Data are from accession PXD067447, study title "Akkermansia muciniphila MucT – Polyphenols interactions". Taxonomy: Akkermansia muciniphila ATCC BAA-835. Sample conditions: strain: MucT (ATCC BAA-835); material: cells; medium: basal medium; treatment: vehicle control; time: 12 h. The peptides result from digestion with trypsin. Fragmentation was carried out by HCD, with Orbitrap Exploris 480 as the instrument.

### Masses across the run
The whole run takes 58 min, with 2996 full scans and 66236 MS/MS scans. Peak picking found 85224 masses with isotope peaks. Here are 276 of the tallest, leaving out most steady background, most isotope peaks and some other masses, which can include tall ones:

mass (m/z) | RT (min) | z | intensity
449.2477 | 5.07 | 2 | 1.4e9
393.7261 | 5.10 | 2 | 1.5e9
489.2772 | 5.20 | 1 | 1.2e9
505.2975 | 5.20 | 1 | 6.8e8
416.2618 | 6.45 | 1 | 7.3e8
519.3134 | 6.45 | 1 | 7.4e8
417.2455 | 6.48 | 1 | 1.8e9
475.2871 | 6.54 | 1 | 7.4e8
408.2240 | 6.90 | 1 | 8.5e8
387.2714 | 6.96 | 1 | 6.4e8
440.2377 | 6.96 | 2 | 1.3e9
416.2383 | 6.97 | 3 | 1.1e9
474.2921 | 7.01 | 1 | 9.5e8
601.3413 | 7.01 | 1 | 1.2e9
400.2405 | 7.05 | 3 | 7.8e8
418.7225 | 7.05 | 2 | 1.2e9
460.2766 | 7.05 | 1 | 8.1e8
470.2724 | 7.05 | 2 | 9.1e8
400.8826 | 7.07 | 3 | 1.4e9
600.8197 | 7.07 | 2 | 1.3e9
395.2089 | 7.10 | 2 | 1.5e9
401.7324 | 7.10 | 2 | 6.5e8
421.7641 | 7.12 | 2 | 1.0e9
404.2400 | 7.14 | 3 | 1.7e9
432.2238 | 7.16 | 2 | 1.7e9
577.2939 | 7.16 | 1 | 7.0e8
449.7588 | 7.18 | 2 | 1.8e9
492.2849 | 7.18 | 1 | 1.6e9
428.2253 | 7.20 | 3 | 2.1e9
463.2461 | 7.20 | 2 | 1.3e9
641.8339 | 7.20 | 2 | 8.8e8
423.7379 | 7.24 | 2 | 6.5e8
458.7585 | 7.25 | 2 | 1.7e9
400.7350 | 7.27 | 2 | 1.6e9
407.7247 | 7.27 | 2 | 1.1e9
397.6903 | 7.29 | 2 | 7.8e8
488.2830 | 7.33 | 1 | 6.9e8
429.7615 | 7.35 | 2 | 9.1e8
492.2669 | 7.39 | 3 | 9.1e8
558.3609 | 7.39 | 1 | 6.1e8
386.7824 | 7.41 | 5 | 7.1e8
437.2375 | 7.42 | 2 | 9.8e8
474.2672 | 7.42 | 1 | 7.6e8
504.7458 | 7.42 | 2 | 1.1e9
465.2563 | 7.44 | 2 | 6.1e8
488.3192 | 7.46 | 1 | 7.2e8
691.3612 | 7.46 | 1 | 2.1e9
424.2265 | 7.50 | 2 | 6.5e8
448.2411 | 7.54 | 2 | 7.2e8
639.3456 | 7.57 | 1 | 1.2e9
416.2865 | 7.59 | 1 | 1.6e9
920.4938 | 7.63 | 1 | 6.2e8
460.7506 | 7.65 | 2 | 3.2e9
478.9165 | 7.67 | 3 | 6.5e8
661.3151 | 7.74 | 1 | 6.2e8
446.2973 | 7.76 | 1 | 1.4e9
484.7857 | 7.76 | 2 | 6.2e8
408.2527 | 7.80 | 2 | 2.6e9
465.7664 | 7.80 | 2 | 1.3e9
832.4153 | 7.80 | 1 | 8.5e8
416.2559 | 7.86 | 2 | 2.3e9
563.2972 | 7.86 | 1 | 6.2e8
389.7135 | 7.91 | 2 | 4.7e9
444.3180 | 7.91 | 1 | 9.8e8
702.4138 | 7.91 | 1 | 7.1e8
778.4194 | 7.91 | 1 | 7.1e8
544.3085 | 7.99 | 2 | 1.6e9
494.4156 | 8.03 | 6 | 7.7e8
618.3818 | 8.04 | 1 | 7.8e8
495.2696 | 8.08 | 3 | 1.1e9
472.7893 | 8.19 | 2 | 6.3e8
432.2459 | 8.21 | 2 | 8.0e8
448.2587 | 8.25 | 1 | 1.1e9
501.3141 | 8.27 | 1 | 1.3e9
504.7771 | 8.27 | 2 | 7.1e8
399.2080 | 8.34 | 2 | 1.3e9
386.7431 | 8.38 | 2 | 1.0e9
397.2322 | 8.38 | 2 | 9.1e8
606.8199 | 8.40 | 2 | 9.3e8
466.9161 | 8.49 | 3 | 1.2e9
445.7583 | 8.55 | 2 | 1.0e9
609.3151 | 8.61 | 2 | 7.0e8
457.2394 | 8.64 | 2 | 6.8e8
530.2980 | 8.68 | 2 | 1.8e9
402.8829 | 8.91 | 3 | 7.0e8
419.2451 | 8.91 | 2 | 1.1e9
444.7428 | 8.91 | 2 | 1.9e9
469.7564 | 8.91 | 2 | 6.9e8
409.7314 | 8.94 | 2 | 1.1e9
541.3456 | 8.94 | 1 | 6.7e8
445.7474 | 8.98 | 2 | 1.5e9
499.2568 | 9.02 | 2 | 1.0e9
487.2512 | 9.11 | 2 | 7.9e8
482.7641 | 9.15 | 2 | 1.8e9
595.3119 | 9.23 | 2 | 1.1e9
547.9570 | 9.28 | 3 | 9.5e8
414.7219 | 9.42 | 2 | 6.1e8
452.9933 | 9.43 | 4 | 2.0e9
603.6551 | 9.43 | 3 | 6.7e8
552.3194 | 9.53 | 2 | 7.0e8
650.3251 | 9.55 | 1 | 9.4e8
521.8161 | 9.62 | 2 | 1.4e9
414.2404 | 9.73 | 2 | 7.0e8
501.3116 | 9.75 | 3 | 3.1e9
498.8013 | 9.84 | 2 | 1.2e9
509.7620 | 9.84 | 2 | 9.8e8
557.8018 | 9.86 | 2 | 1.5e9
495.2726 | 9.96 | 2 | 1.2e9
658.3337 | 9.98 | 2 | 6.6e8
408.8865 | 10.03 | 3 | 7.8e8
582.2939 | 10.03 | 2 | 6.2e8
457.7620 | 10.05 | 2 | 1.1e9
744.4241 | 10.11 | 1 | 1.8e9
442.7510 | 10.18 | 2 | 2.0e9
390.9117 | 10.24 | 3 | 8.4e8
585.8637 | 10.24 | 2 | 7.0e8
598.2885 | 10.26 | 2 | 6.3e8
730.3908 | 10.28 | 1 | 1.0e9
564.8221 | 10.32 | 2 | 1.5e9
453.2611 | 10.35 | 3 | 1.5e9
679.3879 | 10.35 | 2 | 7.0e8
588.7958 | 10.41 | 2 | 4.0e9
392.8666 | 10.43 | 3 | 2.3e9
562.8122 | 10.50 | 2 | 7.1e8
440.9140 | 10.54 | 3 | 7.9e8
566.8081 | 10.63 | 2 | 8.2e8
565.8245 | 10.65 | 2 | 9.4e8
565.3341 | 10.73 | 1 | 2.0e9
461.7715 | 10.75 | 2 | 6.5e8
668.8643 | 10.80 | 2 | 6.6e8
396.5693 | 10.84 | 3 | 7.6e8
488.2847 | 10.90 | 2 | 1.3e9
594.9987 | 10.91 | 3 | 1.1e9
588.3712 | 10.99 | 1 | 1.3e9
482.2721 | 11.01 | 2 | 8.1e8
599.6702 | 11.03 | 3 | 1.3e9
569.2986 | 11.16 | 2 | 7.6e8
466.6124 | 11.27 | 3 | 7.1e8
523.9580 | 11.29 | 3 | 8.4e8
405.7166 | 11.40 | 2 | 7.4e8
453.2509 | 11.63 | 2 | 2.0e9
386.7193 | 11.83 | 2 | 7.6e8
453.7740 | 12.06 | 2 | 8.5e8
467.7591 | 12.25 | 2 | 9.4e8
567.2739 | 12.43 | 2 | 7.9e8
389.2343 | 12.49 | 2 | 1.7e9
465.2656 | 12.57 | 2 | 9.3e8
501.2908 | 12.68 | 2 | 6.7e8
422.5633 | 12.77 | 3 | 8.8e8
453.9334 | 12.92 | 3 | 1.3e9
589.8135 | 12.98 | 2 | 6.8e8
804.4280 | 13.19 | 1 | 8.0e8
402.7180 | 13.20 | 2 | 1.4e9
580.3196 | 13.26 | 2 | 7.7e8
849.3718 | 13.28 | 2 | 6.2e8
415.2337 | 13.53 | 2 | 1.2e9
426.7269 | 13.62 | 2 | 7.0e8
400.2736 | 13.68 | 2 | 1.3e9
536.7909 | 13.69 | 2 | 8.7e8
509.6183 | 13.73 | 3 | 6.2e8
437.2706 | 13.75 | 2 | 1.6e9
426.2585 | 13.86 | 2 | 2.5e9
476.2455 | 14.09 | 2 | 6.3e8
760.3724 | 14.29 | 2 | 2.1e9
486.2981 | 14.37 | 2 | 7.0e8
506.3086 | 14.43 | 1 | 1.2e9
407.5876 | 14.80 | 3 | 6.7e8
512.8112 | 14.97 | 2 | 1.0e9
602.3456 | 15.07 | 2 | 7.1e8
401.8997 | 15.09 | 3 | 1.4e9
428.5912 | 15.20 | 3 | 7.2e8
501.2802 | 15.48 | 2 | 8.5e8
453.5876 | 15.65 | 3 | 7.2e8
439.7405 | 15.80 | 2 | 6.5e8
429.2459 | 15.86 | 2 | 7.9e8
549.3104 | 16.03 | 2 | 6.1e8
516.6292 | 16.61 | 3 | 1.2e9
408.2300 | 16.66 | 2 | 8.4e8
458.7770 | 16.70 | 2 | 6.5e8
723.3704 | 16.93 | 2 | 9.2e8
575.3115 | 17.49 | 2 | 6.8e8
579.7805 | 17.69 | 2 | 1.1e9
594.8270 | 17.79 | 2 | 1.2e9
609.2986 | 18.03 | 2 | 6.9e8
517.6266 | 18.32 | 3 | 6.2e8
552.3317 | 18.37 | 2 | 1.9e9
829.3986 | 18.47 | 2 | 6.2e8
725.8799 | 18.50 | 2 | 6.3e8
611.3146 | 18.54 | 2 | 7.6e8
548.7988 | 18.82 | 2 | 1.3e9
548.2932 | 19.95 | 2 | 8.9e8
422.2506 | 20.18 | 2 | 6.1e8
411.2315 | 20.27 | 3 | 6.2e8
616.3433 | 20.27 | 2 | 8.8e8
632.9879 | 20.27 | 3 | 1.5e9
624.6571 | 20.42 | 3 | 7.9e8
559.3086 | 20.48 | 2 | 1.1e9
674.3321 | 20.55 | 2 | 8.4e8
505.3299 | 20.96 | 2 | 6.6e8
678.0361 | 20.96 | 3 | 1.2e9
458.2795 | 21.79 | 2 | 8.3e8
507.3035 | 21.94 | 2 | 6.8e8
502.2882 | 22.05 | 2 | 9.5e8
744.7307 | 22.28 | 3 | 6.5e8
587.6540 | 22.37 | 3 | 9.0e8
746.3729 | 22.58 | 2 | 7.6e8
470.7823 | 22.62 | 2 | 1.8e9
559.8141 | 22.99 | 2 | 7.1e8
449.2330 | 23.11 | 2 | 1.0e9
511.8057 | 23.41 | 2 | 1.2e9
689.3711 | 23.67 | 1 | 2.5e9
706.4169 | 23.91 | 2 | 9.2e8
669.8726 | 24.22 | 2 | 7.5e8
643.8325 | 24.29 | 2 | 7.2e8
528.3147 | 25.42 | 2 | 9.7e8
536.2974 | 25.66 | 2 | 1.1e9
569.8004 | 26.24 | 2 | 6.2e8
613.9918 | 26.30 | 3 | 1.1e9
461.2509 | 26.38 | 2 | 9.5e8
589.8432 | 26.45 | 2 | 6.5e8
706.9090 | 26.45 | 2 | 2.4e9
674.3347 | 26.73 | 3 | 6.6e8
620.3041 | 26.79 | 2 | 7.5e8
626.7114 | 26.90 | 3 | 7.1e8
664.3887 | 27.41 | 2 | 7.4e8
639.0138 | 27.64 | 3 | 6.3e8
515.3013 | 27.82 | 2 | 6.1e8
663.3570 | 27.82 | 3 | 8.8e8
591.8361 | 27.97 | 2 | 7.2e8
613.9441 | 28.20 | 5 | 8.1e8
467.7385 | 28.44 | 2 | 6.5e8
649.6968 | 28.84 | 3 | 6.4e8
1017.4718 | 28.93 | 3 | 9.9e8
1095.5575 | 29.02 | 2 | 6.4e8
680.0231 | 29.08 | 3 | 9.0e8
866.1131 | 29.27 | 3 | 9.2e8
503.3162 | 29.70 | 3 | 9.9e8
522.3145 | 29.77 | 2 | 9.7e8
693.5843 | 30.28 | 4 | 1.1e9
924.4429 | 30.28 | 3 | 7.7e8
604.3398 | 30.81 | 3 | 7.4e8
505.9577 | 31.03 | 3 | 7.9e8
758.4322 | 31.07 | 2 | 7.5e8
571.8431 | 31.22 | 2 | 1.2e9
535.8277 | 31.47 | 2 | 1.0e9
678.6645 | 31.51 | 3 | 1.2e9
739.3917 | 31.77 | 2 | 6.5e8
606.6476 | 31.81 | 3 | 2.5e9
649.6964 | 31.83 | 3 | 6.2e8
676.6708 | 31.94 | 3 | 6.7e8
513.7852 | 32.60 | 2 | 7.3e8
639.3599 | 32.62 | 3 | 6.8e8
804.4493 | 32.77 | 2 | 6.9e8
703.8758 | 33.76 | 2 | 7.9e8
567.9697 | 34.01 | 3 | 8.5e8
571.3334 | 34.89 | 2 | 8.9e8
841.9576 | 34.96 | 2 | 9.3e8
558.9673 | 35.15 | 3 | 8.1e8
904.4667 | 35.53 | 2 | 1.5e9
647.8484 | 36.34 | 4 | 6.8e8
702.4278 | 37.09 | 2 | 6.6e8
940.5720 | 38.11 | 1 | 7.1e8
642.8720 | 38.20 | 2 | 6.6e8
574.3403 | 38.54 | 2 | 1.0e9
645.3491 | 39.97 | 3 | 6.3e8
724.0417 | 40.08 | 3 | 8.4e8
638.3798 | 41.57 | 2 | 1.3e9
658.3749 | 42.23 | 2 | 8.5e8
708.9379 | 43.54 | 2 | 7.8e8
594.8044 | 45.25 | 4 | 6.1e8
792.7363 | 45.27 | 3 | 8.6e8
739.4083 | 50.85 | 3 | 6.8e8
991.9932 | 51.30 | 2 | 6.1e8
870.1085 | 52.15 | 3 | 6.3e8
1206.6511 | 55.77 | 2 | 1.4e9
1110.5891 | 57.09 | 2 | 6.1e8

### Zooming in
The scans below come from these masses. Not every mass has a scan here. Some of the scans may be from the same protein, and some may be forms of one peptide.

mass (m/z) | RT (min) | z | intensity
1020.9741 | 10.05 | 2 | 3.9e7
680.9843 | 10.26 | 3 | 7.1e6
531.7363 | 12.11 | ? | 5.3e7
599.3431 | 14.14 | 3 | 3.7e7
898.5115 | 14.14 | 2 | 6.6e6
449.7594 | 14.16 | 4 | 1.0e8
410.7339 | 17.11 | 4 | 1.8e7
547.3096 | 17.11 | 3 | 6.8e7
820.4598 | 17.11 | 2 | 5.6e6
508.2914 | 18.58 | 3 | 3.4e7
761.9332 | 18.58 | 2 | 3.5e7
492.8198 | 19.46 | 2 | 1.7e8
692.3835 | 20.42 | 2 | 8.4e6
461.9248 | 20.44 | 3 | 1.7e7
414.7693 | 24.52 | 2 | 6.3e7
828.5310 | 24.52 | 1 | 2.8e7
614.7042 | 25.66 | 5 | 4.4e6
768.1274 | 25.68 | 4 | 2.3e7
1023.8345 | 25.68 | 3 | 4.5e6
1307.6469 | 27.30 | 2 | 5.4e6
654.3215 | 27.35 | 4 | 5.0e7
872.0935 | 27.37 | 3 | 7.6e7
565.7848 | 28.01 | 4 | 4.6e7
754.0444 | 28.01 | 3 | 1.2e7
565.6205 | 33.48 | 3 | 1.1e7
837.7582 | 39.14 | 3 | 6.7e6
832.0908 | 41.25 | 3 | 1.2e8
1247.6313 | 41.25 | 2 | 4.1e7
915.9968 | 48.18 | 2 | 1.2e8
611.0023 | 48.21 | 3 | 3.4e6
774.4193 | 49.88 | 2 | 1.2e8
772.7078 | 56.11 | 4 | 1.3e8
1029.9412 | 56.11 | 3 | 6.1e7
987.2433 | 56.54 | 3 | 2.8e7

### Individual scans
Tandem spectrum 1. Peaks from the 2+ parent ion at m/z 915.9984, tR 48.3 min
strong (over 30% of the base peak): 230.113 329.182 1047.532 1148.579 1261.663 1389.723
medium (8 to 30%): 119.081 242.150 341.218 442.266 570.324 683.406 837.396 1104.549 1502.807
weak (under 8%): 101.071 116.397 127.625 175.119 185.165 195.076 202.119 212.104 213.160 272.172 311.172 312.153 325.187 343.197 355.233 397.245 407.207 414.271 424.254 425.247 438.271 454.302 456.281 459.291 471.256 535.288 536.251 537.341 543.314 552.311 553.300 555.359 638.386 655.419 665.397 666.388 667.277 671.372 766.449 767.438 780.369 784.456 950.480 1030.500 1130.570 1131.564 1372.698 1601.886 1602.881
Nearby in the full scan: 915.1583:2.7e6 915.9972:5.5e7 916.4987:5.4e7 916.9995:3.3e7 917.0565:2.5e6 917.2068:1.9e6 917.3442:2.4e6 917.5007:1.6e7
ID: TQVLQITPIGLMEMTR [99%]
Source protein: Ribonuclease G (CXT95_07450, A0A2N8I1Y1)
Fragment matches: {"101.071": "Q immonium", "175.119": "y1", "185.165": "internal VL-CO", "202.119": "a2", "212.104": "b2-H2O", "213.160": "internal VL", "230.113": "b2", "242.150": "internal LQ", "311.172": "b3-H2O", "312.153": "b3-NH3", "325.187": "internal QIT-H2O", "329.182": "b3", "341.218": "internal QVL", "343.197": "internal QIT", "355.233": "internal LQI", "407.207": "y3", "414.271": "a4", "424.254": "b4-H2O", "442.266": "b4", "454.302": "internal VLQI", "456.281": "internal LQIT", "536.251": "y4", "552.311": "b5-H2O", "553.300": "b5-NH3", "570.324": "b5", "665.397": "b6-H2O", "666.388": "b6-NH3", "683.406": "b6", "766.449": "b7-H2O", "780.369": "y6", "784.456": "b7", "837.396": "y7", "950.480": "y8", "1030.500": "y9-NH3", "1047.532": "y9", "1130.570": "y10-H2O", "1131.564": "y10-H2O isotope", "1148.579": "y10", "1261.663": "y11", "1372.698": "y12-NH3", "1389.723": "y12", "1502.807": "y13", "1601.886": "y14", "1602.881": "y14 isotope"}

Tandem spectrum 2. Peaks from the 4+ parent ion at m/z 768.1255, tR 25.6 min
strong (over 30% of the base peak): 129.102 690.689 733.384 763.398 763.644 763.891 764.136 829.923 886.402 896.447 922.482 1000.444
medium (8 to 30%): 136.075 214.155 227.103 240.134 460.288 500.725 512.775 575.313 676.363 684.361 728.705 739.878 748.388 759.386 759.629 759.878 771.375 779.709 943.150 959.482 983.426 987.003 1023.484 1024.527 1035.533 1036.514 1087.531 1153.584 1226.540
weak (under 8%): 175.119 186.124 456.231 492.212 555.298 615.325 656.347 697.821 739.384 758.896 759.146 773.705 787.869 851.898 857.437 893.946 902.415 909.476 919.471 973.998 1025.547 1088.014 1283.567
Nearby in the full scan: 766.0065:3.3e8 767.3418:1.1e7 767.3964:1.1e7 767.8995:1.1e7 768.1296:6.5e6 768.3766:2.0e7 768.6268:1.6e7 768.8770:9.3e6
ID: GNQRVTDDNPEGKYQTLEKYGTDLTAR [99%]
Source protein: Chaperone protein ClpB (clpB, B2UQD4)
Fragment matches: {"136.075": "Y immonium", "175.119": "y1", "186.124": "internal GK", "227.103": "internal PE", "456.231": "b4", "460.288": "y4", "492.212": "b9-NH3(2+)", "500.725": "b9(2+)", "512.775": "y9(2+)", "555.298": "b5", "575.313": "y5", "615.325": "y16(3+)", "656.347": "b6", "676.363": "y6", "684.361": "y12(2+)", "690.689": "y18(3+)", "697.821": "b13-NH3(2+)", "728.705": "y19(3+)", "733.384": "y7", "739.384": "y13-H2O(2+)", "739.878": "y13-NH3(2+)", "748.388": "y13(2+)", "771.375": "b7", "779.709": "b20(3+)", "787.869": "b14(2+)", "829.923": "y14(2+)", "851.898": "b15(2+)", "886.402": "b8", "896.447": "y8", "902.415": "b16(2+)", "922.482": "y16(2+)", "983.426": "b9-NH3", "987.003": "y17(2+)", "1000.444": "b9", "1023.484": "b18(2+)", "1035.533": "y18(2+)", "1087.531": "b19(2+)", "1153.584": "y10", "1226.540": "b11", "1283.567": "b12"}

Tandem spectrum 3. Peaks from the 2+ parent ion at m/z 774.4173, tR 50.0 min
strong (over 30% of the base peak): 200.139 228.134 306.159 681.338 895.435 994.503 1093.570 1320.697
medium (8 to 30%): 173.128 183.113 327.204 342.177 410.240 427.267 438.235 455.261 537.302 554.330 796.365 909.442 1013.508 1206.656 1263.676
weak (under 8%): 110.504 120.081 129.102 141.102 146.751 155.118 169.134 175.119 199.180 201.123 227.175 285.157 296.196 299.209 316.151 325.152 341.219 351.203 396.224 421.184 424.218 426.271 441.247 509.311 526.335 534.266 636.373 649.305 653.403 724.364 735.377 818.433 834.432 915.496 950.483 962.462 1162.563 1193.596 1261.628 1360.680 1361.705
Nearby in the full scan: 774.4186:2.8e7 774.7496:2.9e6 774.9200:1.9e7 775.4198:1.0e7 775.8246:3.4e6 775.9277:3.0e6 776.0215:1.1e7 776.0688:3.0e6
ID: NIGGLVVVDFIDMR [99%]
Source protein: Ribonuclease G (CXT95_07450, A0A2N8I1Y1)
Fragment matches: {"120.081": "F immonium", "175.119": "y1", "200.139": "a2", "228.134": "b2", "285.157": "b3", "306.159": "y2", "325.152": "b4-NH3", "327.204": "internal GGLV", "342.177": "b4", "421.184": "y3", "427.267": "a5", "438.235": "b5-NH3", "455.261": "b5", "526.335": "a6", "534.266": "y4", "537.302": "b6-NH3", "554.330": "b6", "636.373": "b7-NH3", "653.403": "b7", "681.338": "y5", "796.365": "y6", "895.435": "y7", "994.503": "y8", "1093.570": "y9", "1206.656": "y10", "1263.676": "y11", "1320.697": "y12"}
Likely co-fragmented peptide: IINMSSVIGLVGNIGQANYAASK, charge 3, m/z 774.09; its peaks: b2 227.175, b3 341.219, y7 724.364, y9 909.442, b9 915.496, y12 1193.596

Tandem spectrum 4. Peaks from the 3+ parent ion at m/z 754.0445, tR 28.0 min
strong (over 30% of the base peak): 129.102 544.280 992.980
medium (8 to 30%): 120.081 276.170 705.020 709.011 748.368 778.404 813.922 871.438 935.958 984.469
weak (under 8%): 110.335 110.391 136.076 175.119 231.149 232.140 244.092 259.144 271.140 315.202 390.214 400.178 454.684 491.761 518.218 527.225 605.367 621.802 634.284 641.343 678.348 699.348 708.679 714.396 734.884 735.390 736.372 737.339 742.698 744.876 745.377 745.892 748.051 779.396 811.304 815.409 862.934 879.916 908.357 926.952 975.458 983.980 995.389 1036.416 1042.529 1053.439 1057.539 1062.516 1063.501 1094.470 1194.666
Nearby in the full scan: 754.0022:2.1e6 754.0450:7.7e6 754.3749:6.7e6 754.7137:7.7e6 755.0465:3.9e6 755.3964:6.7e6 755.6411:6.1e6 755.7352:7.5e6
ID: FKNEDASLLMELERQHSGR [99%]
Source protein: Ribonuclease G (CXT95_07450, A0A2N8I1Y1)
Fragment matches: {"120.081": "F immonium", "175.119": "y1", "232.140": "y2", "244.092": "internal NE", "259.144": "b2-NH3", "276.170": "b2", "390.214": "b3", "491.761": "y8(2+)", "621.802": "y10(2+)", "634.284": "b5", "678.348": "y11(2+)", "705.020": "y18(3+)", "734.884": "y12(2+)", "735.390": "y12(2+) isotope", "748.368": "precursor-NH3(3+)", "778.404": "y13(2+)", "813.922": "y14(2+)", "871.438": "y15(2+)", "926.952": "y16-H2O(2+)", "935.958": "y16(2+)", "983.980": "y17-H2O(2+)", "984.469": "y17-NH3(2+)", "992.980": "y17(2+)"}

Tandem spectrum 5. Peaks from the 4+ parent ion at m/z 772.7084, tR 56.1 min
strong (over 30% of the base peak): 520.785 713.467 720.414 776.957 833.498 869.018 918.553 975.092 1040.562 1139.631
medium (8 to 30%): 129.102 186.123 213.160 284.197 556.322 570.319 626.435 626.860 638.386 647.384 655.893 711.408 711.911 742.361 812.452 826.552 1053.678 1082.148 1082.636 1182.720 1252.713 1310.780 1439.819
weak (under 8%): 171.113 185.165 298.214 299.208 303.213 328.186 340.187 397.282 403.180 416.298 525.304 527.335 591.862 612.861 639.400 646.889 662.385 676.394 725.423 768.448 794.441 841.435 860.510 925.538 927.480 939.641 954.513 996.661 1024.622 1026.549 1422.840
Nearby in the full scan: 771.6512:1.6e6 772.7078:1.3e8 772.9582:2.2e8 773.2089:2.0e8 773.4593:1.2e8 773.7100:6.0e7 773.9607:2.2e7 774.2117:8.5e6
ID: LGKPEISSLDVLVALLEQEGGILSPILRK [99%]
Source protein: Chaperone protein ClpB (clpB, B2UQD4)
Fragment matches: {"129.102": "y1-H2O", "171.113": "b2", "185.165": "internal VL-CO", "186.123": "internal GK", "213.160": "internal VL", "284.197": "internal LVA", "298.214": "internal ALL", "299.208": "b3", "303.213": "y2", "328.186": "internal LDV", "340.187": "internal PEI", "397.282": "internal LVAL", "403.180": "internal SSLD", "416.298": "y3", "520.785": "b10(2+)", "525.304": "b5", "570.319": "b11(2+)", "591.862": "y11(2+)", "626.435": "y5", "626.860": "b12(2+)", "638.386": "b6", "646.889": "y12-H2O(2+)", "647.384": "y12-NH3(2+)", "655.893": "y12(2+)", "676.394": "b13(2+)", "711.408": "y13-H2O(2+)", "711.911": "b14(2+)", "713.467": "y6", "720.414": "y13(2+)", "725.423": "b7", "776.957": "y14(2+)", "794.441": "b8-H2O", "812.452": "b8", "826.552": "y7", "833.498": "y15(2+)", "860.510": "y16-NH3(2+)", "869.018": "y16(2+)", "918.553": "y17(2+)", "925.538": "b9", "939.641": "y8", "975.092": "y18(2+)", "996.661": "y9", "1024.622": "y19(2+)", "1040.562": "b10", "1053.678": "y10", "1082.148": "y20(2+)", "1139.631": "b11", "1182.720": "y11", "1252.713": "b12", "1310.780": "y12", "1439.819": "y13"}

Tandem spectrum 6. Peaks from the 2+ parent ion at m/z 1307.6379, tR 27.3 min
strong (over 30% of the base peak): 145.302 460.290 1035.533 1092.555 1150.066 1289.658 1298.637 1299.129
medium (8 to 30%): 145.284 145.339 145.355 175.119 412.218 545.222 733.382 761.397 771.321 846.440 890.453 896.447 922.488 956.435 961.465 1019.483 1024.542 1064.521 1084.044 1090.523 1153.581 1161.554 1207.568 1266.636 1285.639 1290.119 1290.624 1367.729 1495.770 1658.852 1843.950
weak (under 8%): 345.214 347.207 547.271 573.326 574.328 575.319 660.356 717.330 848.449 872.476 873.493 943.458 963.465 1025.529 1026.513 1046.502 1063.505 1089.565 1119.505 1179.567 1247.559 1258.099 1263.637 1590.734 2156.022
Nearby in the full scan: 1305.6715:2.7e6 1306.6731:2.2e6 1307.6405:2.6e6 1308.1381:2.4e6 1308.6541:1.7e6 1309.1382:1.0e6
Relative to scan 2, this peptide measures about 455.21 Da lighter. The peaks in common include scan 2's y1, y4, y5, y7, y8, y10, y16(2+) and y18(2+). Moved by the same mass: that scan's b9 to 545.222 (b5 here), b11 to 771.321 (b7 here).
ID: VTDDNPEGKYQTLEKYGTDLTAR [99%]
Source protein: Chaperone protein ClpB (clpB, B2UQD4)
Fragment matches: {"175.119": "y1", "347.207": "y3", "412.218": "internal PEGK", "460.290": "y4", "545.222": "b5", "575.319": "y5", "733.382": "y7", "771.321": "b7", "896.447": "y8", "922.488": "y16(2+)", "956.435": "b9", "1024.542": "y9", "1026.513": "y18-H2O(2+)", "1035.533": "y18(2+)", "1084.044": "y19-NH3(2+)", "1092.555": "y19(2+)", "1119.505": "b10", "1150.066": "y20(2+)", "1153.581": "y10", "1207.568": "y21(2+)", "1247.559": "b11", "1258.099": "y22(2+)", "1298.637": "precursor-H2O(2+)", "1299.129": "precursor-NH3(2+)", "1367.729": "y12", "1495.770": "y13", "1590.734": "b14", "1658.852": "y14", "1843.950": "y16"}

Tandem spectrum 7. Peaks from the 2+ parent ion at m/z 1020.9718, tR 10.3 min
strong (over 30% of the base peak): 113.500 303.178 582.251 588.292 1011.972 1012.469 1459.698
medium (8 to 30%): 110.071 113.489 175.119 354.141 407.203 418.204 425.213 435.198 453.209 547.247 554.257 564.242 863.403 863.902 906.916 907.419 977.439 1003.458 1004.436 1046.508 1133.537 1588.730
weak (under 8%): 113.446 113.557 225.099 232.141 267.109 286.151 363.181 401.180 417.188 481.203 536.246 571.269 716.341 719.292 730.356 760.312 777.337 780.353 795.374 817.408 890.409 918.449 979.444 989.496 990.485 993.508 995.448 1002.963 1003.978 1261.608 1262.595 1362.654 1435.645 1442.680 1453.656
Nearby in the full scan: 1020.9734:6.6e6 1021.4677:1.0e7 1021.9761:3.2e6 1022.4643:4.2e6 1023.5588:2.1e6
ID: EVSHEPTQSGATTQPQMGR [99%]
Source protein: Chaperone protein ClpB (clpB, B2UQD4)
Fragment matches: {"110.071": "H immonium", "175.119": "y1", "225.099": "internal SH", "232.141": "y2", "267.109": "internal HE", "354.141": "internal SHE", "363.181": "y3", "425.213": "a4", "435.198": "b4-H2O", "453.209": "b4", "554.257": "a5", "564.242": "b5-H2O", "571.269": "y5-NH3", "582.251": "b5", "588.292": "y5", "730.356": "y14(2+)", "780.353": "b7", "817.408": "y7", "863.403": "y16(2+)", "863.902": "y16(2+) isotope", "890.409": "b8-H2O", "906.916": "y17(2+)", "907.419": "y17(2+) isotope", "918.449": "y8", "977.439": "b9-H2O", "989.496": "y9", "995.448": "b9", "1011.972": "precursor-H2O(2+)", "1012.469": "precursor-NH3(2+)", "1046.508": "y10", "1133.537": "y11", "1261.608": "y12", "1362.654": "y13", "1435.645": "b14-H2O", "1442.680": "y14-NH3", "1453.656": "b14", "1459.698": "y14", "1588.730": "y15"}

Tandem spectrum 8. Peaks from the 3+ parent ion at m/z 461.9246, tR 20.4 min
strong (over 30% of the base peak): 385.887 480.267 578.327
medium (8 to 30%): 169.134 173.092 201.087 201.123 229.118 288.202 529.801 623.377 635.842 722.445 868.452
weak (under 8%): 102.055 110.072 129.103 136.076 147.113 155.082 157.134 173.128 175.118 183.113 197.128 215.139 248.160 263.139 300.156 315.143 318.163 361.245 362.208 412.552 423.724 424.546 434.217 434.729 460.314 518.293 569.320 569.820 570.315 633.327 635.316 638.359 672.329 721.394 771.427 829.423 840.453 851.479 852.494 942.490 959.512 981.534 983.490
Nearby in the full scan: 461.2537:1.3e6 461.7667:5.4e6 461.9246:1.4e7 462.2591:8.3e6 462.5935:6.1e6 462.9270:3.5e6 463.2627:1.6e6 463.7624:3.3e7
ID: IDPVIGRDTEIR [99%]
Source protein: Chaperone protein ClpB (clpB, B2UQD4)
Fragment matches: {"102.055": "E immonium", "169.134": "internal PV-CO", "175.118": "y1", "197.128": "internal PV", "201.123": "a2", "229.118": "b2", "288.202": "y2", "385.887": "y10(3+)", "423.724": "y7(2+)", "480.267": "y8(2+)", "518.293": "y4", "529.801": "y9(2+)", "569.320": "y10-H2O(2+)", "578.327": "y10(2+)", "635.842": "y11(2+)", "638.359": "internal PVIGRD", "829.423": "y7-NH3", "942.490": "y8-NH3"}
Likely co-fragmented peptide: AEVYVLTK, charge 2, m/z 461.77; its peaks: y1 147.113, b2 201.087, y2 248.160, b3 300.156, y3 361.245, y4 460.314, y5 623.377, y6 722.445

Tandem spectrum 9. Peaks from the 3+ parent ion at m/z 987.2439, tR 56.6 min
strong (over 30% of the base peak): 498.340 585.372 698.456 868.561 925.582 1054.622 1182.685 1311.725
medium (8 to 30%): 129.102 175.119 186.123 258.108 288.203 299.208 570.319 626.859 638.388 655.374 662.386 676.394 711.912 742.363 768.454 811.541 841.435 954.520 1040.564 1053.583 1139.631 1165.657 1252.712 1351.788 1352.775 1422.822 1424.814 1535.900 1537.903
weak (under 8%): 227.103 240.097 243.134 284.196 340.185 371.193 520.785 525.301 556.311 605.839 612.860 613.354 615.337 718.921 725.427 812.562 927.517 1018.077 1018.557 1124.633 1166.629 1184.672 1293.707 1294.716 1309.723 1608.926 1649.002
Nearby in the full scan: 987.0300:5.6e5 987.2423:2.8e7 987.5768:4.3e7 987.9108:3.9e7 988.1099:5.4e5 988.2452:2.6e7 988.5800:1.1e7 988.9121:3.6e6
Relative to scan 5, this peptide measures about 128.09 Da lighter. Shared peaks include that scan's b10, b10(2+), b11, b11(2+), b12, b12(2+), b13(2+) and b14(2+). Moved by the same mass: that scan's y2 to 175.119 (y1 here), y3 to 288.203 (y2 here), y5 to 498.340 (y4 here), y6 to 585.372 (y5 here), y7 to 698.456 (y6 here).
ID: LGKPEISSLDVLVALLEQEGGILSPILR [99%]
Source protein: Chaperone protein ClpB (clpB, B2UQD4)
Fragment matches: {"175.119": "y1", "186.123": "internal GK", "227.103": "internal PE", "240.097": "internal EQ-H2O", "243.134": "internal EI", "258.108": "internal EQ", "284.196": "internal LVA", "288.203": "y2", "299.208": "b3", "340.185": "internal PEI", "371.193": "internal LEQ", "498.340": "y4", "520.785": "b10(2+)", "525.301": "b5", "570.319": "b11(2+)", "585.372": "y5", "626.859": "b12(2+)", "638.388": "b6", "676.394": "b13(2+)", "698.456": "y6", "711.912": "b14(2+)", "768.454": "b15(2+)", "811.541": "y7", "868.561": "y8", "925.582": "y9", "1018.077": "b19(2+)", "1040.564": "b10", "1054.622": "y10", "1139.631": "b11", "1165.657": "y11-NH3", "1182.685": "y11", "1252.712": "b12", "1293.707": "y12-H2O", "1294.716": "y12-H2O isotope", "1311.725": "y12", "1351.788": "b13", "1422.822": "b14", "1424.814": "y13", "1535.900": "b15", "1537.903": "y14", "1608.926": "y15", "1649.002": "b16"}

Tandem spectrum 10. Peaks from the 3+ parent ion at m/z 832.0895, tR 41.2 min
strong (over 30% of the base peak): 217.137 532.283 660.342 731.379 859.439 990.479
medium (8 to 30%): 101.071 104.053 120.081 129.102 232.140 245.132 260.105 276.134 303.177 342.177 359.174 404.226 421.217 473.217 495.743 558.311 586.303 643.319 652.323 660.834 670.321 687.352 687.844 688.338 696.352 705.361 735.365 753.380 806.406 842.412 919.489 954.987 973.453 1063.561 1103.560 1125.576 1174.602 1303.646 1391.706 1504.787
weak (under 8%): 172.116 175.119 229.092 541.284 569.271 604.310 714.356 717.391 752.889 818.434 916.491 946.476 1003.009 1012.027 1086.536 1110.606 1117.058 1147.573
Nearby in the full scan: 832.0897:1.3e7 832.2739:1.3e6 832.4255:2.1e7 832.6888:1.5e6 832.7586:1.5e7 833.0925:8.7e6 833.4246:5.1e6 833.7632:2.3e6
ID: MLNNLTTKFQEALMQAQQTAGR [99%]
Source protein: Chaperone protein ClpB (clpB, B2UQD4)
Fragment matches: {"101.071": "Q immonium", "104.053": "M immonium", "120.081": "F immonium", "175.119": "y1", "217.137": "a2", "229.092": "internal NN", "232.140": "y2", "245.132": "b2", "260.105": "internal MQ", "276.134": "internal FQ", "303.177": "y3", "342.177": "internal LNN", "359.174": "b3", "404.226": "y4", "421.217": "y8-H2O(2+)", "473.217": "b4", "495.743": "y9(2+)", "532.283": "y5", "569.271": "b5-NH3", "586.303": "b5", "643.319": "y6-NH3", "652.323": "y12(2+)", "660.342": "y6", "660.834": "b11(2+)", "670.321": "b6-NH3", "687.352": "b6", "687.844": "b12-NH3(2+)", "696.352": "b12(2+)", "714.356": "y7-NH3", "731.379": "y7", "752.889": "b13(2+)", "842.412": "y8-NH3", "859.439": "y8", "916.491": "b8", "946.476": "y17-NH3(2+)", "954.987": "y17(2+)", "973.453": "y9-NH3", "990.479": "y9", "1003.009": "y18-NH3(2+)", "1063.561": "b9", "1086.536": "y10-NH3", "1103.560": "y10", "1117.058": "y20-NH3(2+)", "1125.576": "y20(2+)", "1174.602": "y11", "1303.646": "y12", "1391.706": "b12", "1504.787": "b13"}

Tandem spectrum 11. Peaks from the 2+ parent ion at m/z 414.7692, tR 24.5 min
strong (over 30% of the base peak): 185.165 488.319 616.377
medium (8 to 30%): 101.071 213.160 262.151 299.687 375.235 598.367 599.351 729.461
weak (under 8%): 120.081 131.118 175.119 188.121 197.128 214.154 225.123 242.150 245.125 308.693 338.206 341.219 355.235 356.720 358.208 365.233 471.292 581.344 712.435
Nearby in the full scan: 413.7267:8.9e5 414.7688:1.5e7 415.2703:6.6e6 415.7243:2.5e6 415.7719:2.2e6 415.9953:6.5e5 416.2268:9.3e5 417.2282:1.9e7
ID: VLQILSR [99%]
Source protein: Chaperone protein ClpB (clpB, B2UQD4)
Fragment matches: {"101.071": "Q immonium", "175.119": "y1", "185.165": "a2", "213.160": "b2", "214.154": "internal LQ-CO", "242.150": "internal LQ", "245.125": "y2-NH3", "262.151": "y2", "299.687": "y5-H2O(2+)", "308.693": "y5(2+)", "341.219": "b3", "355.235": "internal LQI", "356.720": "y6-NH3(2+)", "358.208": "y3-NH3", "365.233": "y6(2+)", "375.235": "y3", "471.292": "y4-NH3", "488.319": "y4", "598.367": "y5-H2O", "599.351": "y5-NH3", "616.377": "y5", "712.435": "y6-NH3", "729.461": "y6"}

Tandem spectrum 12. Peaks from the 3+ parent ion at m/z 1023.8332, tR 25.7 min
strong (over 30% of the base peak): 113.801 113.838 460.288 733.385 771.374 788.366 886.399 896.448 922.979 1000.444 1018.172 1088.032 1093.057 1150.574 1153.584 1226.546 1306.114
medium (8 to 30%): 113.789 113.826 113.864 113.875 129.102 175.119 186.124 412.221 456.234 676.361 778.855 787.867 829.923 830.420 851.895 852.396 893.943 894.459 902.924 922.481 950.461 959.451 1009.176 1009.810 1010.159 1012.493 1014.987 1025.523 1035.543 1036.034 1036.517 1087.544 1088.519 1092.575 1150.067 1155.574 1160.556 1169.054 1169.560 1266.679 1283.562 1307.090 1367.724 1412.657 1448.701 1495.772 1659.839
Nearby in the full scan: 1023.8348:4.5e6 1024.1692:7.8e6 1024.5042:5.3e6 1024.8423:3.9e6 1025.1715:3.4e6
The same neutral mass as scan 2, in a different charge state and at about the same time. Shared peaks include that scan's y4, y6, y7, y8, y10, y14(2+), y16(2+) and y18(2+).
ID: GNQRVTDDNPEGKYQTLEKYGTDLTAR [99%]
Source protein: Chaperone protein ClpB (clpB, B2UQD4)
Fragment matches: {"175.119": "y1", "186.124": "internal GK", "412.221": "internal PEGK", "456.234": "b4", "460.288": "y4", "676.361": "y6", "733.385": "y7", "771.374": "b7", "778.855": "b14-H2O(2+)", "787.867": "b14(2+)", "788.366": "b14(2+) isotope", "829.923": "y14(2+)", "830.420": "y14(2+) isotope", "851.895": "b15(2+)", "852.396": "b15(2+) isotope", "886.399": "b8", "896.448": "y8", "922.481": "y16(2+)", "922.979": "y16(2+) isotope", "1000.444": "b9", "1018.172": "precursor-NH3(3+)", "1035.543": "y18(2+)", "1087.544": "b19(2+)", "1150.067": "y20(2+)", "1153.584": "y10", "1160.556": "b20-NH3(2+)", "1169.054": "b20(2+)", "1226.546": "b11", "1266.679": "y11", "1283.562": "b12", "1367.724": "y12", "1412.657": "b25(2+)", "1495.772": "y13"}

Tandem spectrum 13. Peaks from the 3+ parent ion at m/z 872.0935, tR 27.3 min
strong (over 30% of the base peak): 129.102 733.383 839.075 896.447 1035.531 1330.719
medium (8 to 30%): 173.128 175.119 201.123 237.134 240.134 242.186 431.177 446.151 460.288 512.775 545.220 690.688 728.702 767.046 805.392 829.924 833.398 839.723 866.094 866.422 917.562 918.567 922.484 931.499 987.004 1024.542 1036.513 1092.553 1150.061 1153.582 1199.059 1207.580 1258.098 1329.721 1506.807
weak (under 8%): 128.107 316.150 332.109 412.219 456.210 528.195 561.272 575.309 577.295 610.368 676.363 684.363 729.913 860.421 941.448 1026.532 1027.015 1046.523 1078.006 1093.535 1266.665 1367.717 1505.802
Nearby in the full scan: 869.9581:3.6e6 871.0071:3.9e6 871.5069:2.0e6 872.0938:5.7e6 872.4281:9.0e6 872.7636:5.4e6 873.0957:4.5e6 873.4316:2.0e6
Same neutral mass as scan 6, at another charge and at about the same time. Shared peaks include scan 6's y10, y12, y16(2+), y18(2+), y19(2+), y20(2+), y21(2+) and y22(2+).
ID: VTDDNPEGKYQTLEKYGTDLTAR [99%]
Source protein: Chaperone protein ClpB (clpB, B2UQD4)
Fragment matches: {"173.128": "a2", "175.119": "y1", "201.123": "b2", "316.150": "b3", "332.109": "internal TDD", "412.219": "internal PEGK", "431.177": "b4", "446.151": "internal TDDN", "460.288": "y4", "512.775": "y9(2+)", "528.195": "b5-NH3", "545.220": "b5", "575.309": "y5", "577.295": "y10(2+)", "676.363": "y6", "684.363": "y12(2+)", "733.383": "y7", "767.046": "y20(3+)", "805.392": "y21(3+)", "829.924": "y14(2+)", "839.075": "y22(3+)", "866.094": "precursor-H2O(3+)", "866.422": "precursor-NH3(3+)", "896.447": "y8", "922.484": "y16(2+)", "941.448": "b16(2+)", "987.004": "y17(2+)", "1024.542": "y9", "1026.532": "y18-H2O(2+)", "1027.015": "y18-NH3(2+)", "1035.531": "y18(2+)", "1078.006": "b19(2+)", "1092.553": "y19(2+)", "1150.061": "y20(2+)", "1153.582": "y10", "1199.059": "y21-NH3(2+)", "1207.580": "y21(2+)", "1258.098": "y22(2+)", "1266.665": "y11", "1367.717": "y12"}

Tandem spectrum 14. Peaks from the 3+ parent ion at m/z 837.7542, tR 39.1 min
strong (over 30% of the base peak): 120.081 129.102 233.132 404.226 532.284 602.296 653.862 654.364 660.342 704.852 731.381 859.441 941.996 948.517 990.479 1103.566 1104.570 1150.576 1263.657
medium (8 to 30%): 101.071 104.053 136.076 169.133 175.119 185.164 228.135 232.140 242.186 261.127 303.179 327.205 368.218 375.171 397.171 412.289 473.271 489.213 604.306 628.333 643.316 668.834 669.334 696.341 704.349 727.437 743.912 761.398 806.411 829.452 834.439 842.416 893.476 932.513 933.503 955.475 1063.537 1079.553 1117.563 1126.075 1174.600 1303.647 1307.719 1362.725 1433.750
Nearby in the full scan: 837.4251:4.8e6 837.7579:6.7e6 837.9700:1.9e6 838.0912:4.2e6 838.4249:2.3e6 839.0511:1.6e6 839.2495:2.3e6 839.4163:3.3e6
ID: M[+15.9949]LNNLTTKFQEALMQAQQTAGR with an M+1 precursor [80%]; or M[+15.9949]LNNLTTKFQ[+0.9840]EALMQAQQTAGR [10%]
Deamidation and a 13C precursor both add about 1 Da.
Source protein: Chaperone protein ClpB (clpB, B2UQD4)
Fragment matches for the first candidate: {"101.071": "Q immonium", "104.053": "M immonium", "120.081": "F immonium", "175.119": "y1", "228.135": "internal LN", "232.140": "y2", "233.132": "a2", "261.127": "b2", "303.179": "y3", "375.171": "b3", "404.226": "y4", "489.213": "b4", "532.284": "y5", "602.296": "b5", "604.306": "b10(2+)", "643.316": "y6-NH3", "660.342": "y6", "668.834": "b11(2+)", "669.334": "b11(2+) isotope", "704.349": "b12(2+)", "704.852": "b12(2+) isotope", "731.381": "y7", "842.416": "y8-NH3", "859.441": "y8", "990.479": "y9", "1079.553": "b9", "1103.566": "y10", "1104.570": "y10 isotope", "1174.600": "y11", "1303.647": "y12"}

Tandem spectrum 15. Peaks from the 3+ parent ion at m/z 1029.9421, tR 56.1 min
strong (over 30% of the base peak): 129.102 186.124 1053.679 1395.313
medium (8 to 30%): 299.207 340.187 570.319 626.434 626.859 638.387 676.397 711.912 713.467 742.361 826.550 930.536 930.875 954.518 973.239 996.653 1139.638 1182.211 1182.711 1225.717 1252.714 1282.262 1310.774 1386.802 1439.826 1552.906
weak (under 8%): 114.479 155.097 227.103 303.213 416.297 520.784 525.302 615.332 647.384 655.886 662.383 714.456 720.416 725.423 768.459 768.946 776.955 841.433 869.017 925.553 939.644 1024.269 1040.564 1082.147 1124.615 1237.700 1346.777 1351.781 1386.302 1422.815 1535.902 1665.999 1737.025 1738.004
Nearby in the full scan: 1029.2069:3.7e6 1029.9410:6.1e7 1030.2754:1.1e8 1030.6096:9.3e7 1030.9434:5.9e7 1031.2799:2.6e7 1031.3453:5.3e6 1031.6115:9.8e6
Same neutral mass as scan 5, in a different charge state and at about the same time. Recurring here: scan 5's y11, y12, y12(2+), y13, y13(2+), y14(2+), y16(2+) and y20(2+).
ID: LGKPEISSLDVLVALLEQEGGILSPILRK [99%]
Source protein: Chaperone protein ClpB (clpB, B2UQD4)
Fragment matches: {"129.102": "y1-H2O", "186.124": "internal GK", "227.103": "internal PE", "299.207": "b3", "303.213": "y2", "340.187": "internal PEI", "416.297": "y3", "520.784": "b10(2+)", "525.302": "b5", "570.319": "b11(2+)", "626.434": "y5", "626.859": "b12(2+)", "638.387": "b6", "647.384": "y12-NH3(2+)", "655.886": "y12(2+)", "676.397": "b13(2+)", "711.912": "b14(2+)", "713.467": "y6", "720.416": "y13(2+)", "725.423": "b7", "768.459": "b15(2+)", "776.955": "y14(2+)", "826.550": "y7", "869.017": "y16(2+)", "930.536": "y26(3+)", "930.875": "y26(3+) isotope", "939.644": "y8", "973.239": "y27(3+)", "996.653": "y9", "1024.269": "precursor-NH3(3+)", "1040.564": "b10", "1053.679": "y10", "1082.147": "y20(2+)", "1139.638": "b11", "1182.211": "y22(2+)", "1182.711": "y11", "1225.717": "y23(2+)", "1252.714": "b12", "1282.262": "y24(2+)", "1310.774": "y12", "1346.777": "y25(2+)", "1351.781": "b13", "1386.302": "y26-H2O(2+)", "1386.802": "y26-NH3(2+)", "1395.313": "y26(2+)", "1422.815": "b14", "1439.826": "y13", "1535.902": "b15", "1552.906": "y14", "1665.999": "y15", "1737.025": "y16"}

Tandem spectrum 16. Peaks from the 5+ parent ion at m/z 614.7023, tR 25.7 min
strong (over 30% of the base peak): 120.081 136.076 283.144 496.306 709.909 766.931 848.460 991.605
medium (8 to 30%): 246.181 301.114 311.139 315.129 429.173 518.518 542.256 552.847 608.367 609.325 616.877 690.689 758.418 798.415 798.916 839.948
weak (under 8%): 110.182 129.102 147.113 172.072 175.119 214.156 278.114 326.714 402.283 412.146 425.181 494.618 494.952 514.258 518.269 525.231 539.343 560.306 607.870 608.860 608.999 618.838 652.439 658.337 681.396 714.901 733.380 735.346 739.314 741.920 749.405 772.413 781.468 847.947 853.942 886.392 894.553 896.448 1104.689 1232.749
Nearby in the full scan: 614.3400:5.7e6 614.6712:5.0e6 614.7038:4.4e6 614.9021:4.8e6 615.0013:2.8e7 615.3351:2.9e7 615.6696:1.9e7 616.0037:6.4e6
Same neutral mass as scan 2, at another charge and at about the same time. Shared peaks include that scan's b8, y1, y7, y8 and y18(3+).
ID: GNQRVTDDNPEGKYQTLEKYGTDLTAR [90%]
Source protein: Chaperone protein ClpB (clpB, B2UQD4)
Fragment matches: {"136.076": "Y immonium", "172.072": "b2", "175.119": "y1", "658.337": "y17(3+)", "690.689": "y18(3+)", "733.380": "y7", "886.392": "b8", "896.448": "y8"}
Likely co-fragmented peptide: FYNGEQIPLELHKVR, charge 3, m/z 615.00; its peaks: b2 311.139, y3 402.283, b3 425.181, y4 539.343, y6 781.468, y7 894.553, y8 991.605, y9 1104.689, y10 1232.749

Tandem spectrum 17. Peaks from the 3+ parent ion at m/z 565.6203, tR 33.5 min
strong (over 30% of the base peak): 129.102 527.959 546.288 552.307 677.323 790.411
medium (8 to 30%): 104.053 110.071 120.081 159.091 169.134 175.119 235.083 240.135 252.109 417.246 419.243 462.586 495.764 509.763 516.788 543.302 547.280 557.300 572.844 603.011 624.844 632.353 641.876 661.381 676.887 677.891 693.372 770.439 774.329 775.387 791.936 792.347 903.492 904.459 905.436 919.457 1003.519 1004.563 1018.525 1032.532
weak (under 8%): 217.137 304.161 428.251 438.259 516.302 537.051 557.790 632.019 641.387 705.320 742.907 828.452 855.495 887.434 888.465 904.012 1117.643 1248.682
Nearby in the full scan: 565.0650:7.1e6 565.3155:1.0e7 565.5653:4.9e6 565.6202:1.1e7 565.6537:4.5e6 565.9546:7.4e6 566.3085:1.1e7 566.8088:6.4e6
ID: FKNEDASLLMELER [98%]
Source protein: Ribonuclease G (CXT95_07450, A0A2N8I1Y1)
Fragment matches: {"104.053": "M immonium", "120.081": "F immonium", "175.119": "y1", "304.161": "y2", "417.246": "y3", "495.764": "y8(2+)", "509.763": "b9(2+)", "546.288": "y4", "677.323": "y5", "705.320": "b6", "790.411": "y6", "792.347": "b7", "903.492": "y7", "905.436": "b8", "1018.525": "b9"}

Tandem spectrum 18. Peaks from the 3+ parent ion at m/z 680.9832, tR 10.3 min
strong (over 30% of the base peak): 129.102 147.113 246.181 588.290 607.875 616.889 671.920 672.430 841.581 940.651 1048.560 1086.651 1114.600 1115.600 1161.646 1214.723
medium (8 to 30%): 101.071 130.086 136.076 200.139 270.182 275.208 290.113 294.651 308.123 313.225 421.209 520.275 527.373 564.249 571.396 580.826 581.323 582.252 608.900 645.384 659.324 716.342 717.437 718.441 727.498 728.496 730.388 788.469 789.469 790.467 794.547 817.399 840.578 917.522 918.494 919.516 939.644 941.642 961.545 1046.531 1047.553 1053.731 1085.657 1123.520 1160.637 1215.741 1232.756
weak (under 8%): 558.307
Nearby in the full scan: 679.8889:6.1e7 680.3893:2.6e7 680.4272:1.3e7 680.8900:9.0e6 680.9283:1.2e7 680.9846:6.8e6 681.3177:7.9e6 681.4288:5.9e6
Same neutral mass as scan 7, at another charge and at about the same time. The peaks in common include scan 7's b5, y5 and y7.
ID: EVSHEPTQSGATTQPQMGR [90%]
Source protein: Chaperone protein ClpB (clpB, B2UQD4)
Fragment matches: {"101.071": "Q immonium", "294.651": "y5(2+)", "564.249": "b5-H2O", "582.252": "b5", "588.290": "y5", "716.342": "y6", "817.399": "y7", "1123.520": "b11"}
Likely co-fragmented peptide: GSYLVIRPAKKK, charge 2, m/z 680.43; its peaks: y1 147.113, y2 275.208, b3 308.123, b4 421.209, b5 520.275, y5 571.396, y6 727.498, y7 840.578, y8 939.644

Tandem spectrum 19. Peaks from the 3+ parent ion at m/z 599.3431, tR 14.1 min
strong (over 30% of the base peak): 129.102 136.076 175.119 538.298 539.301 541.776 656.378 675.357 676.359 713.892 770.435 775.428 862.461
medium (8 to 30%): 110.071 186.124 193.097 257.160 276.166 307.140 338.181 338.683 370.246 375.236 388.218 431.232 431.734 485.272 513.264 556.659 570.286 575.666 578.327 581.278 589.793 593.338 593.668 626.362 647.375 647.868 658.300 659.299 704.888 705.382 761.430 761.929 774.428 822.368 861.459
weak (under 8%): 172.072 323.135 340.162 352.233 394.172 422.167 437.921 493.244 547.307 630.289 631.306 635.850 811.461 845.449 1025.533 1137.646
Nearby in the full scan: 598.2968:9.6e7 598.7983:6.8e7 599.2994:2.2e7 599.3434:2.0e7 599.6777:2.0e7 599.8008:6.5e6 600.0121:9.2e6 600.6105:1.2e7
ID: AGKIDPVIGRDTEIRR [90%]
Source protein: Chaperone protein ClpB (clpB, B2UQD4)
Fragment matches: {"175.119": "y1", "257.160": "b3", "352.233": "b4-H2O", "370.246": "b4", "485.272": "b5", "556.659": "y14(3+)", "575.666": "y15(3+)", "593.338": "precursor-H2O(3+)", "593.668": "precursor-NH3(3+)", "647.375": "y11-H2O(2+)", "647.868": "y11-NH3(2+)", "656.378": "y11(2+)", "704.888": "y12-H2O(2+)", "705.382": "y12-NH3(2+)", "713.892": "y12(2+)", "761.430": "y13-H2O(2+)", "761.929": "y13-H2O(2+) isotope", "770.435": "y13(2+)", "811.461": "b15(2+)"}

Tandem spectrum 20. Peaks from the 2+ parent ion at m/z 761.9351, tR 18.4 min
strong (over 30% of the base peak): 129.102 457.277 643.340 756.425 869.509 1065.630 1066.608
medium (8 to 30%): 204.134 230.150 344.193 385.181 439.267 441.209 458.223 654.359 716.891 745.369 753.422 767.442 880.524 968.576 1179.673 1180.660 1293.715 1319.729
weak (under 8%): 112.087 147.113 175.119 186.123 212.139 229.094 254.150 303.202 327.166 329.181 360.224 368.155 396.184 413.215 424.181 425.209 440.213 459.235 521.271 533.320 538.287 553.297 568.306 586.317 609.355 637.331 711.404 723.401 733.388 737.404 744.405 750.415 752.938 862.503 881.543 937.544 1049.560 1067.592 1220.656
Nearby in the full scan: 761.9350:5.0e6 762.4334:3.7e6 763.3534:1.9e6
ID: TKNNPVLIGEPGVGK [99%]
Source protein: Chaperone protein ClpB (clpB, B2UQD4)
Fragment matches: {"129.102": "y1-H2O", "147.113": "y1", "186.123": "y2-H2O", "204.134": "y2", "212.139": "b2-H2O", "229.094": "internal NN", "230.150": "b2", "254.150": "internal PGV", "303.202": "y3", "327.166": "b3-NH3", "344.193": "b3", "360.224": "y4", "441.209": "b4-NH3", "457.277": "y5", "533.320": "y11(2+)", "568.306": "y6-H2O", "586.317": "y6", "637.331": "b6-NH3", "643.340": "y7", "654.359": "b6", "711.404": "y14(2+)", "750.415": "b7-NH3", "753.422": "precursor-NH3(2+)", "756.425": "y8", "767.442": "b7", "869.509": "y9", "880.524": "b8", "937.544": "b9", "968.576": "y10", "1049.560": "b10-NH3", "1065.630": "y11", "1179.673": "y12", "1220.656": "b12", "1293.715": "y13", "1319.729": "b13"}

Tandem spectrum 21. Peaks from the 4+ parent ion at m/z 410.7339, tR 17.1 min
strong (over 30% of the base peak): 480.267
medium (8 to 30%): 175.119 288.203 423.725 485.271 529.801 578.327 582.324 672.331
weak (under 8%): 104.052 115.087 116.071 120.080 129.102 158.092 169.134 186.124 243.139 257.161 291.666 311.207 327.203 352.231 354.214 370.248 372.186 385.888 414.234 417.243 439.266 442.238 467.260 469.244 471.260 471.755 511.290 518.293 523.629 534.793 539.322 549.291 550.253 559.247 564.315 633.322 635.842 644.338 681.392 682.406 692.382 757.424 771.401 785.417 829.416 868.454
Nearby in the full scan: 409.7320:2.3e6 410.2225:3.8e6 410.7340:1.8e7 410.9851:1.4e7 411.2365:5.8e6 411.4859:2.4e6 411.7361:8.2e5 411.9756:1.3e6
Against scan 19, this peptide measures about 156.10 Da lighter. Shared peaks include scan 19's b3, b4, b5 and y1. Shifted by that mass, divided by the ion's charge: that scan's y11(2+) to 578.327 (y10(2+) here), y12(2+) to 635.842 (y11(2+) here), y13(2+) to 692.382 (y12(2+) here), y15(3+) to 523.629 (y14(3+) here).
ID: AGKIDPVIGRDTEIR [99%]
Source protein: Chaperone protein ClpB (clpB, B2UQD4)
Fragment matches: {"120.080": "b3-H2O(2+)", "158.092": "y1-NH3", "175.119": "y1", "186.124": "internal GK", "243.139": "b5(2+)", "257.161": "b3", "288.203": "y2", "291.666": "b6(2+)", "352.231": "b4-H2O", "370.248": "b4", "385.888": "y10(3+)", "414.234": "internal GKID", "417.243": "y3", "423.725": "y7(2+)", "442.238": "internal IGRD", "467.260": "b5-H2O", "471.260": "y8-H2O(2+)", "471.755": "y8-NH3(2+)", "480.267": "y8(2+)", "485.271": "b5", "518.293": "y4", "523.629": "y14(3+)", "529.801": "y9(2+)", "564.315": "b6-H2O", "578.327": "y10(2+)", "582.324": "b6", "633.322": "y5", "635.842": "y11(2+)", "681.392": "b7", "692.382": "y12(2+)", "829.416": "y7-NH3"}

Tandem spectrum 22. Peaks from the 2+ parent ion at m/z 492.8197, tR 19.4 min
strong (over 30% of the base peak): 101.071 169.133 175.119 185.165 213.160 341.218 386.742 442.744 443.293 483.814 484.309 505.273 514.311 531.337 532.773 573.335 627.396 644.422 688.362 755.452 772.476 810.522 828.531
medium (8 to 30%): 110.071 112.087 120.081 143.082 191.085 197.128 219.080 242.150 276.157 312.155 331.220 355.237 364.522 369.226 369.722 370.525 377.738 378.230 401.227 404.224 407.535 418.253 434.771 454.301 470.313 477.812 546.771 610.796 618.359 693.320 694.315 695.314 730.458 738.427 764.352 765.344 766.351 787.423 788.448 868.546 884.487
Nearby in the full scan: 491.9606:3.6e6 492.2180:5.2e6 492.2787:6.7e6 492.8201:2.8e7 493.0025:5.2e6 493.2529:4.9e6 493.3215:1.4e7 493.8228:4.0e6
Compared with scan 11, the neutral mass is about 156.10 Da heavier. The peaks in common include that scan's b2, b3 and y1. Moved by the same mass, divided by the ion's charge: scan 11's y2 to 418.253 (y3 here), y3 to 531.337 (y4 here), y4 to 644.422 (y5 here), y5 to 772.476 (y6 here), y5(2+) to 386.742 (y6(2+) here).
ID: VLQILSRR [99%]
Source protein: Chaperone protein ClpB (clpB, B2UQD4)
Fragment matches: {"101.071": "Q immonium", "112.087": "R-NH3 immonium", "175.119": "y1", "185.165": "a2", "213.160": "b2", "242.150": "internal LQ", "331.220": "y2", "341.218": "b3", "377.738": "y6-H2O(2+)", "378.230": "y6-NH3(2+)", "386.742": "y6(2+)", "401.227": "y3-NH3", "418.253": "y3", "434.771": "y7-NH3(2+)", "454.301": "b4", "483.814": "precursor-H2O(2+)", "484.309": "precursor-NH3(2+)", "514.311": "y4-NH3", "531.337": "y4", "627.396": "y5-NH3", "644.422": "y5", "755.452": "y6-NH3", "772.476": "y6", "810.522": "b7", "868.546": "y7-NH3"}

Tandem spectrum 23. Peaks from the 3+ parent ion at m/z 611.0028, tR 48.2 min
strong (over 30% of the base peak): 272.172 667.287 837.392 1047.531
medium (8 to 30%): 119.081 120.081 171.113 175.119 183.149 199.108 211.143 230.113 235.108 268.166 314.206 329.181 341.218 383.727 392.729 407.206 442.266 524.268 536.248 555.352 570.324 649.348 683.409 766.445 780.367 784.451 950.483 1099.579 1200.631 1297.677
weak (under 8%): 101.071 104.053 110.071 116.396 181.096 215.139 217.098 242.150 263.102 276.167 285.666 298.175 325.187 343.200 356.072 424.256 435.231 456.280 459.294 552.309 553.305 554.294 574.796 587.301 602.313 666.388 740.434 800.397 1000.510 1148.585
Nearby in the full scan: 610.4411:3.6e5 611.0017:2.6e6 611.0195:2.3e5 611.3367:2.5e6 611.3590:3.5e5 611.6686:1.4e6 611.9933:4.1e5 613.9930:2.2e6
Same neutral mass as scan 1, at another charge and at about the same time. Shared peaks include that scan's y1, y3, y4, y6, y7, y8, y9 and y10.
ID: TQVLQITPIGLMEMTR [90%]
Source protein: Ribonuclease G (CXT95_07450, A0A2N8I1Y1)
Fragment matches: {"101.071": "Q immonium", "104.053": "M immonium", "171.113": "internal IG", "175.119": "y1", "181.096": "internal TP-H2O", "183.149": "internal PI-CO", "199.108": "internal TP", "211.143": "internal PI", "215.139": "internal IT", "230.113": "b2", "242.150": "internal LQ", "268.166": "internal PIG", "276.167": "y2", "325.187": "internal QIT-H2O", "329.181": "b3", "341.218": "internal QVL", "343.200": "internal QIT", "407.206": "y3", "424.256": "b4-H2O", "442.266": "b4", "456.280": "internal LQIT", "524.268": "y9(2+)", "536.248": "y4", "552.309": "b5-H2O", "553.305": "b5-NH3", "570.324": "b5", "574.796": "y10(2+)", "666.388": "b6-NH3", "667.287": "y5", "683.409": "b6", "766.445": "b7-H2O", "780.367": "y6", "784.451": "b7", "837.392": "y7", "950.483": "y8", "1047.531": "y9", "1148.585": "y10"}

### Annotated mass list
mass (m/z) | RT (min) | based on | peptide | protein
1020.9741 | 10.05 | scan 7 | EVSHEPTQSGATTQPQMGR | clpB
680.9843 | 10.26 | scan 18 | EVSHEPTQSGATTQPQMGR | clpB
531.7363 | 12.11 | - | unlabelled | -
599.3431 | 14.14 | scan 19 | AGKIDPVIGRDTEIRR | clpB
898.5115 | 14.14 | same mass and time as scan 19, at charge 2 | AGKIDPVIGRDTEIRR | clpB
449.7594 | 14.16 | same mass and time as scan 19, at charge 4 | AGKIDPVIGRDTEIRR | clpB
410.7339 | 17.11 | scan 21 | AGKIDPVIGRDTEIR | clpB
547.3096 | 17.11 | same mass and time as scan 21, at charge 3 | AGKIDPVIGRDTEIR | clpB
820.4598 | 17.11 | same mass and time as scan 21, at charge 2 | AGKIDPVIGRDTEIR | clpB
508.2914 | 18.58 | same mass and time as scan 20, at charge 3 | TKNNPVLIGEPGVGK | clpB
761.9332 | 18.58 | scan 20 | TKNNPVLIGEPGVGK | clpB
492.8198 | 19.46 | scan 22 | VLQILSRR | clpB
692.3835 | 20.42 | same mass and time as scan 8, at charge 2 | IDPVIGRDTEIR | clpB
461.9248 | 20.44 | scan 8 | IDPVIGRDTEIR | clpB
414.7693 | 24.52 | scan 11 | VLQILSR | clpB
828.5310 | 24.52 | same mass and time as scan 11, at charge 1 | VLQILSR | clpB
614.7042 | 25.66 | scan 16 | GNQRVTDDNPEGKYQTLEKYGTDLTAR | clpB
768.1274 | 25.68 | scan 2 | GNQRVTDDNPEGKYQTLEKYGTDLTAR | clpB
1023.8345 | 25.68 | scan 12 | GNQRVTDDNPEGKYQTLEKYGTDLTAR | clpB
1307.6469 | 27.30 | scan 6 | VTDDNPEGKYQTLEKYGTDLTAR | clpB
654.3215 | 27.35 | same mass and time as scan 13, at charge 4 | VTDDNPEGKYQTLEKYGTDLTAR | clpB
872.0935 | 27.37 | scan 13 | VTDDNPEGKYQTLEKYGTDLTAR | clpB
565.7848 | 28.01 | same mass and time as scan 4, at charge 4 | FKNEDASLLMELERQHSGR | Ribonuclease G (A0A2N8I1Y1)
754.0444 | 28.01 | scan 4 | FKNEDASLLMELERQHSGR | Ribonuclease G (A0A2N8I1Y1)
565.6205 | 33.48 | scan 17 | FKNEDASLLMELER | Ribonuclease G (A0A2N8I1Y1)
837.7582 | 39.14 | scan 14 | M[+15.9949]LNNLTTKFQEALMQAQQTAGR with an M+1 precursor (uncertain) | clpB
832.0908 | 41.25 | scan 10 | MLNNLTTKFQEALMQAQQTAGR | clpB
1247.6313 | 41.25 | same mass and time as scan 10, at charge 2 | MLNNLTTKFQEALMQAQQTAGR | clpB
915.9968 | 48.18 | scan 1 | TQVLQITPIGLMEMTR | Ribonuclease G (A0A2N8I1Y1)
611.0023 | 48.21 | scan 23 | TQVLQITPIGLMEMTR | Ribonuclease G (A0A2N8I1Y1)
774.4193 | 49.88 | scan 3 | NIGGLVVVDFIDMR | Ribonuclease G (A0A2N8I1Y1)
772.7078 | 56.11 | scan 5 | LGKPEISSLDVLVALLEQEGGILSPILRK | clpB
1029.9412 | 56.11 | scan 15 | LGKPEISSLDVLVALLEQEGGILSPILRK | clpB
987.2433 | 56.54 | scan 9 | LGKPEISSLDVLVALLEQEGGILSPILR | clpB

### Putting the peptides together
- Scans 1, 3, 4, 17 and 23: 4 peptides of Ribonuclease G (CXT95_07450, A0A2N8I1Y1). These scans cover residues 367-380, 403-418 and 482-500 of its 531 residues.
- Scans 2, 5, 6, 7, 8, 9, 10, 11, 12, 13, 14, 15, 16, 18, 19, 20, 21 and 22: 12 peptides of Chaperone protein ClpB (clpB, B2UQD4). These scans cover residues 1-51, 66-84, 144-170 and 173-211 of its 860 residues.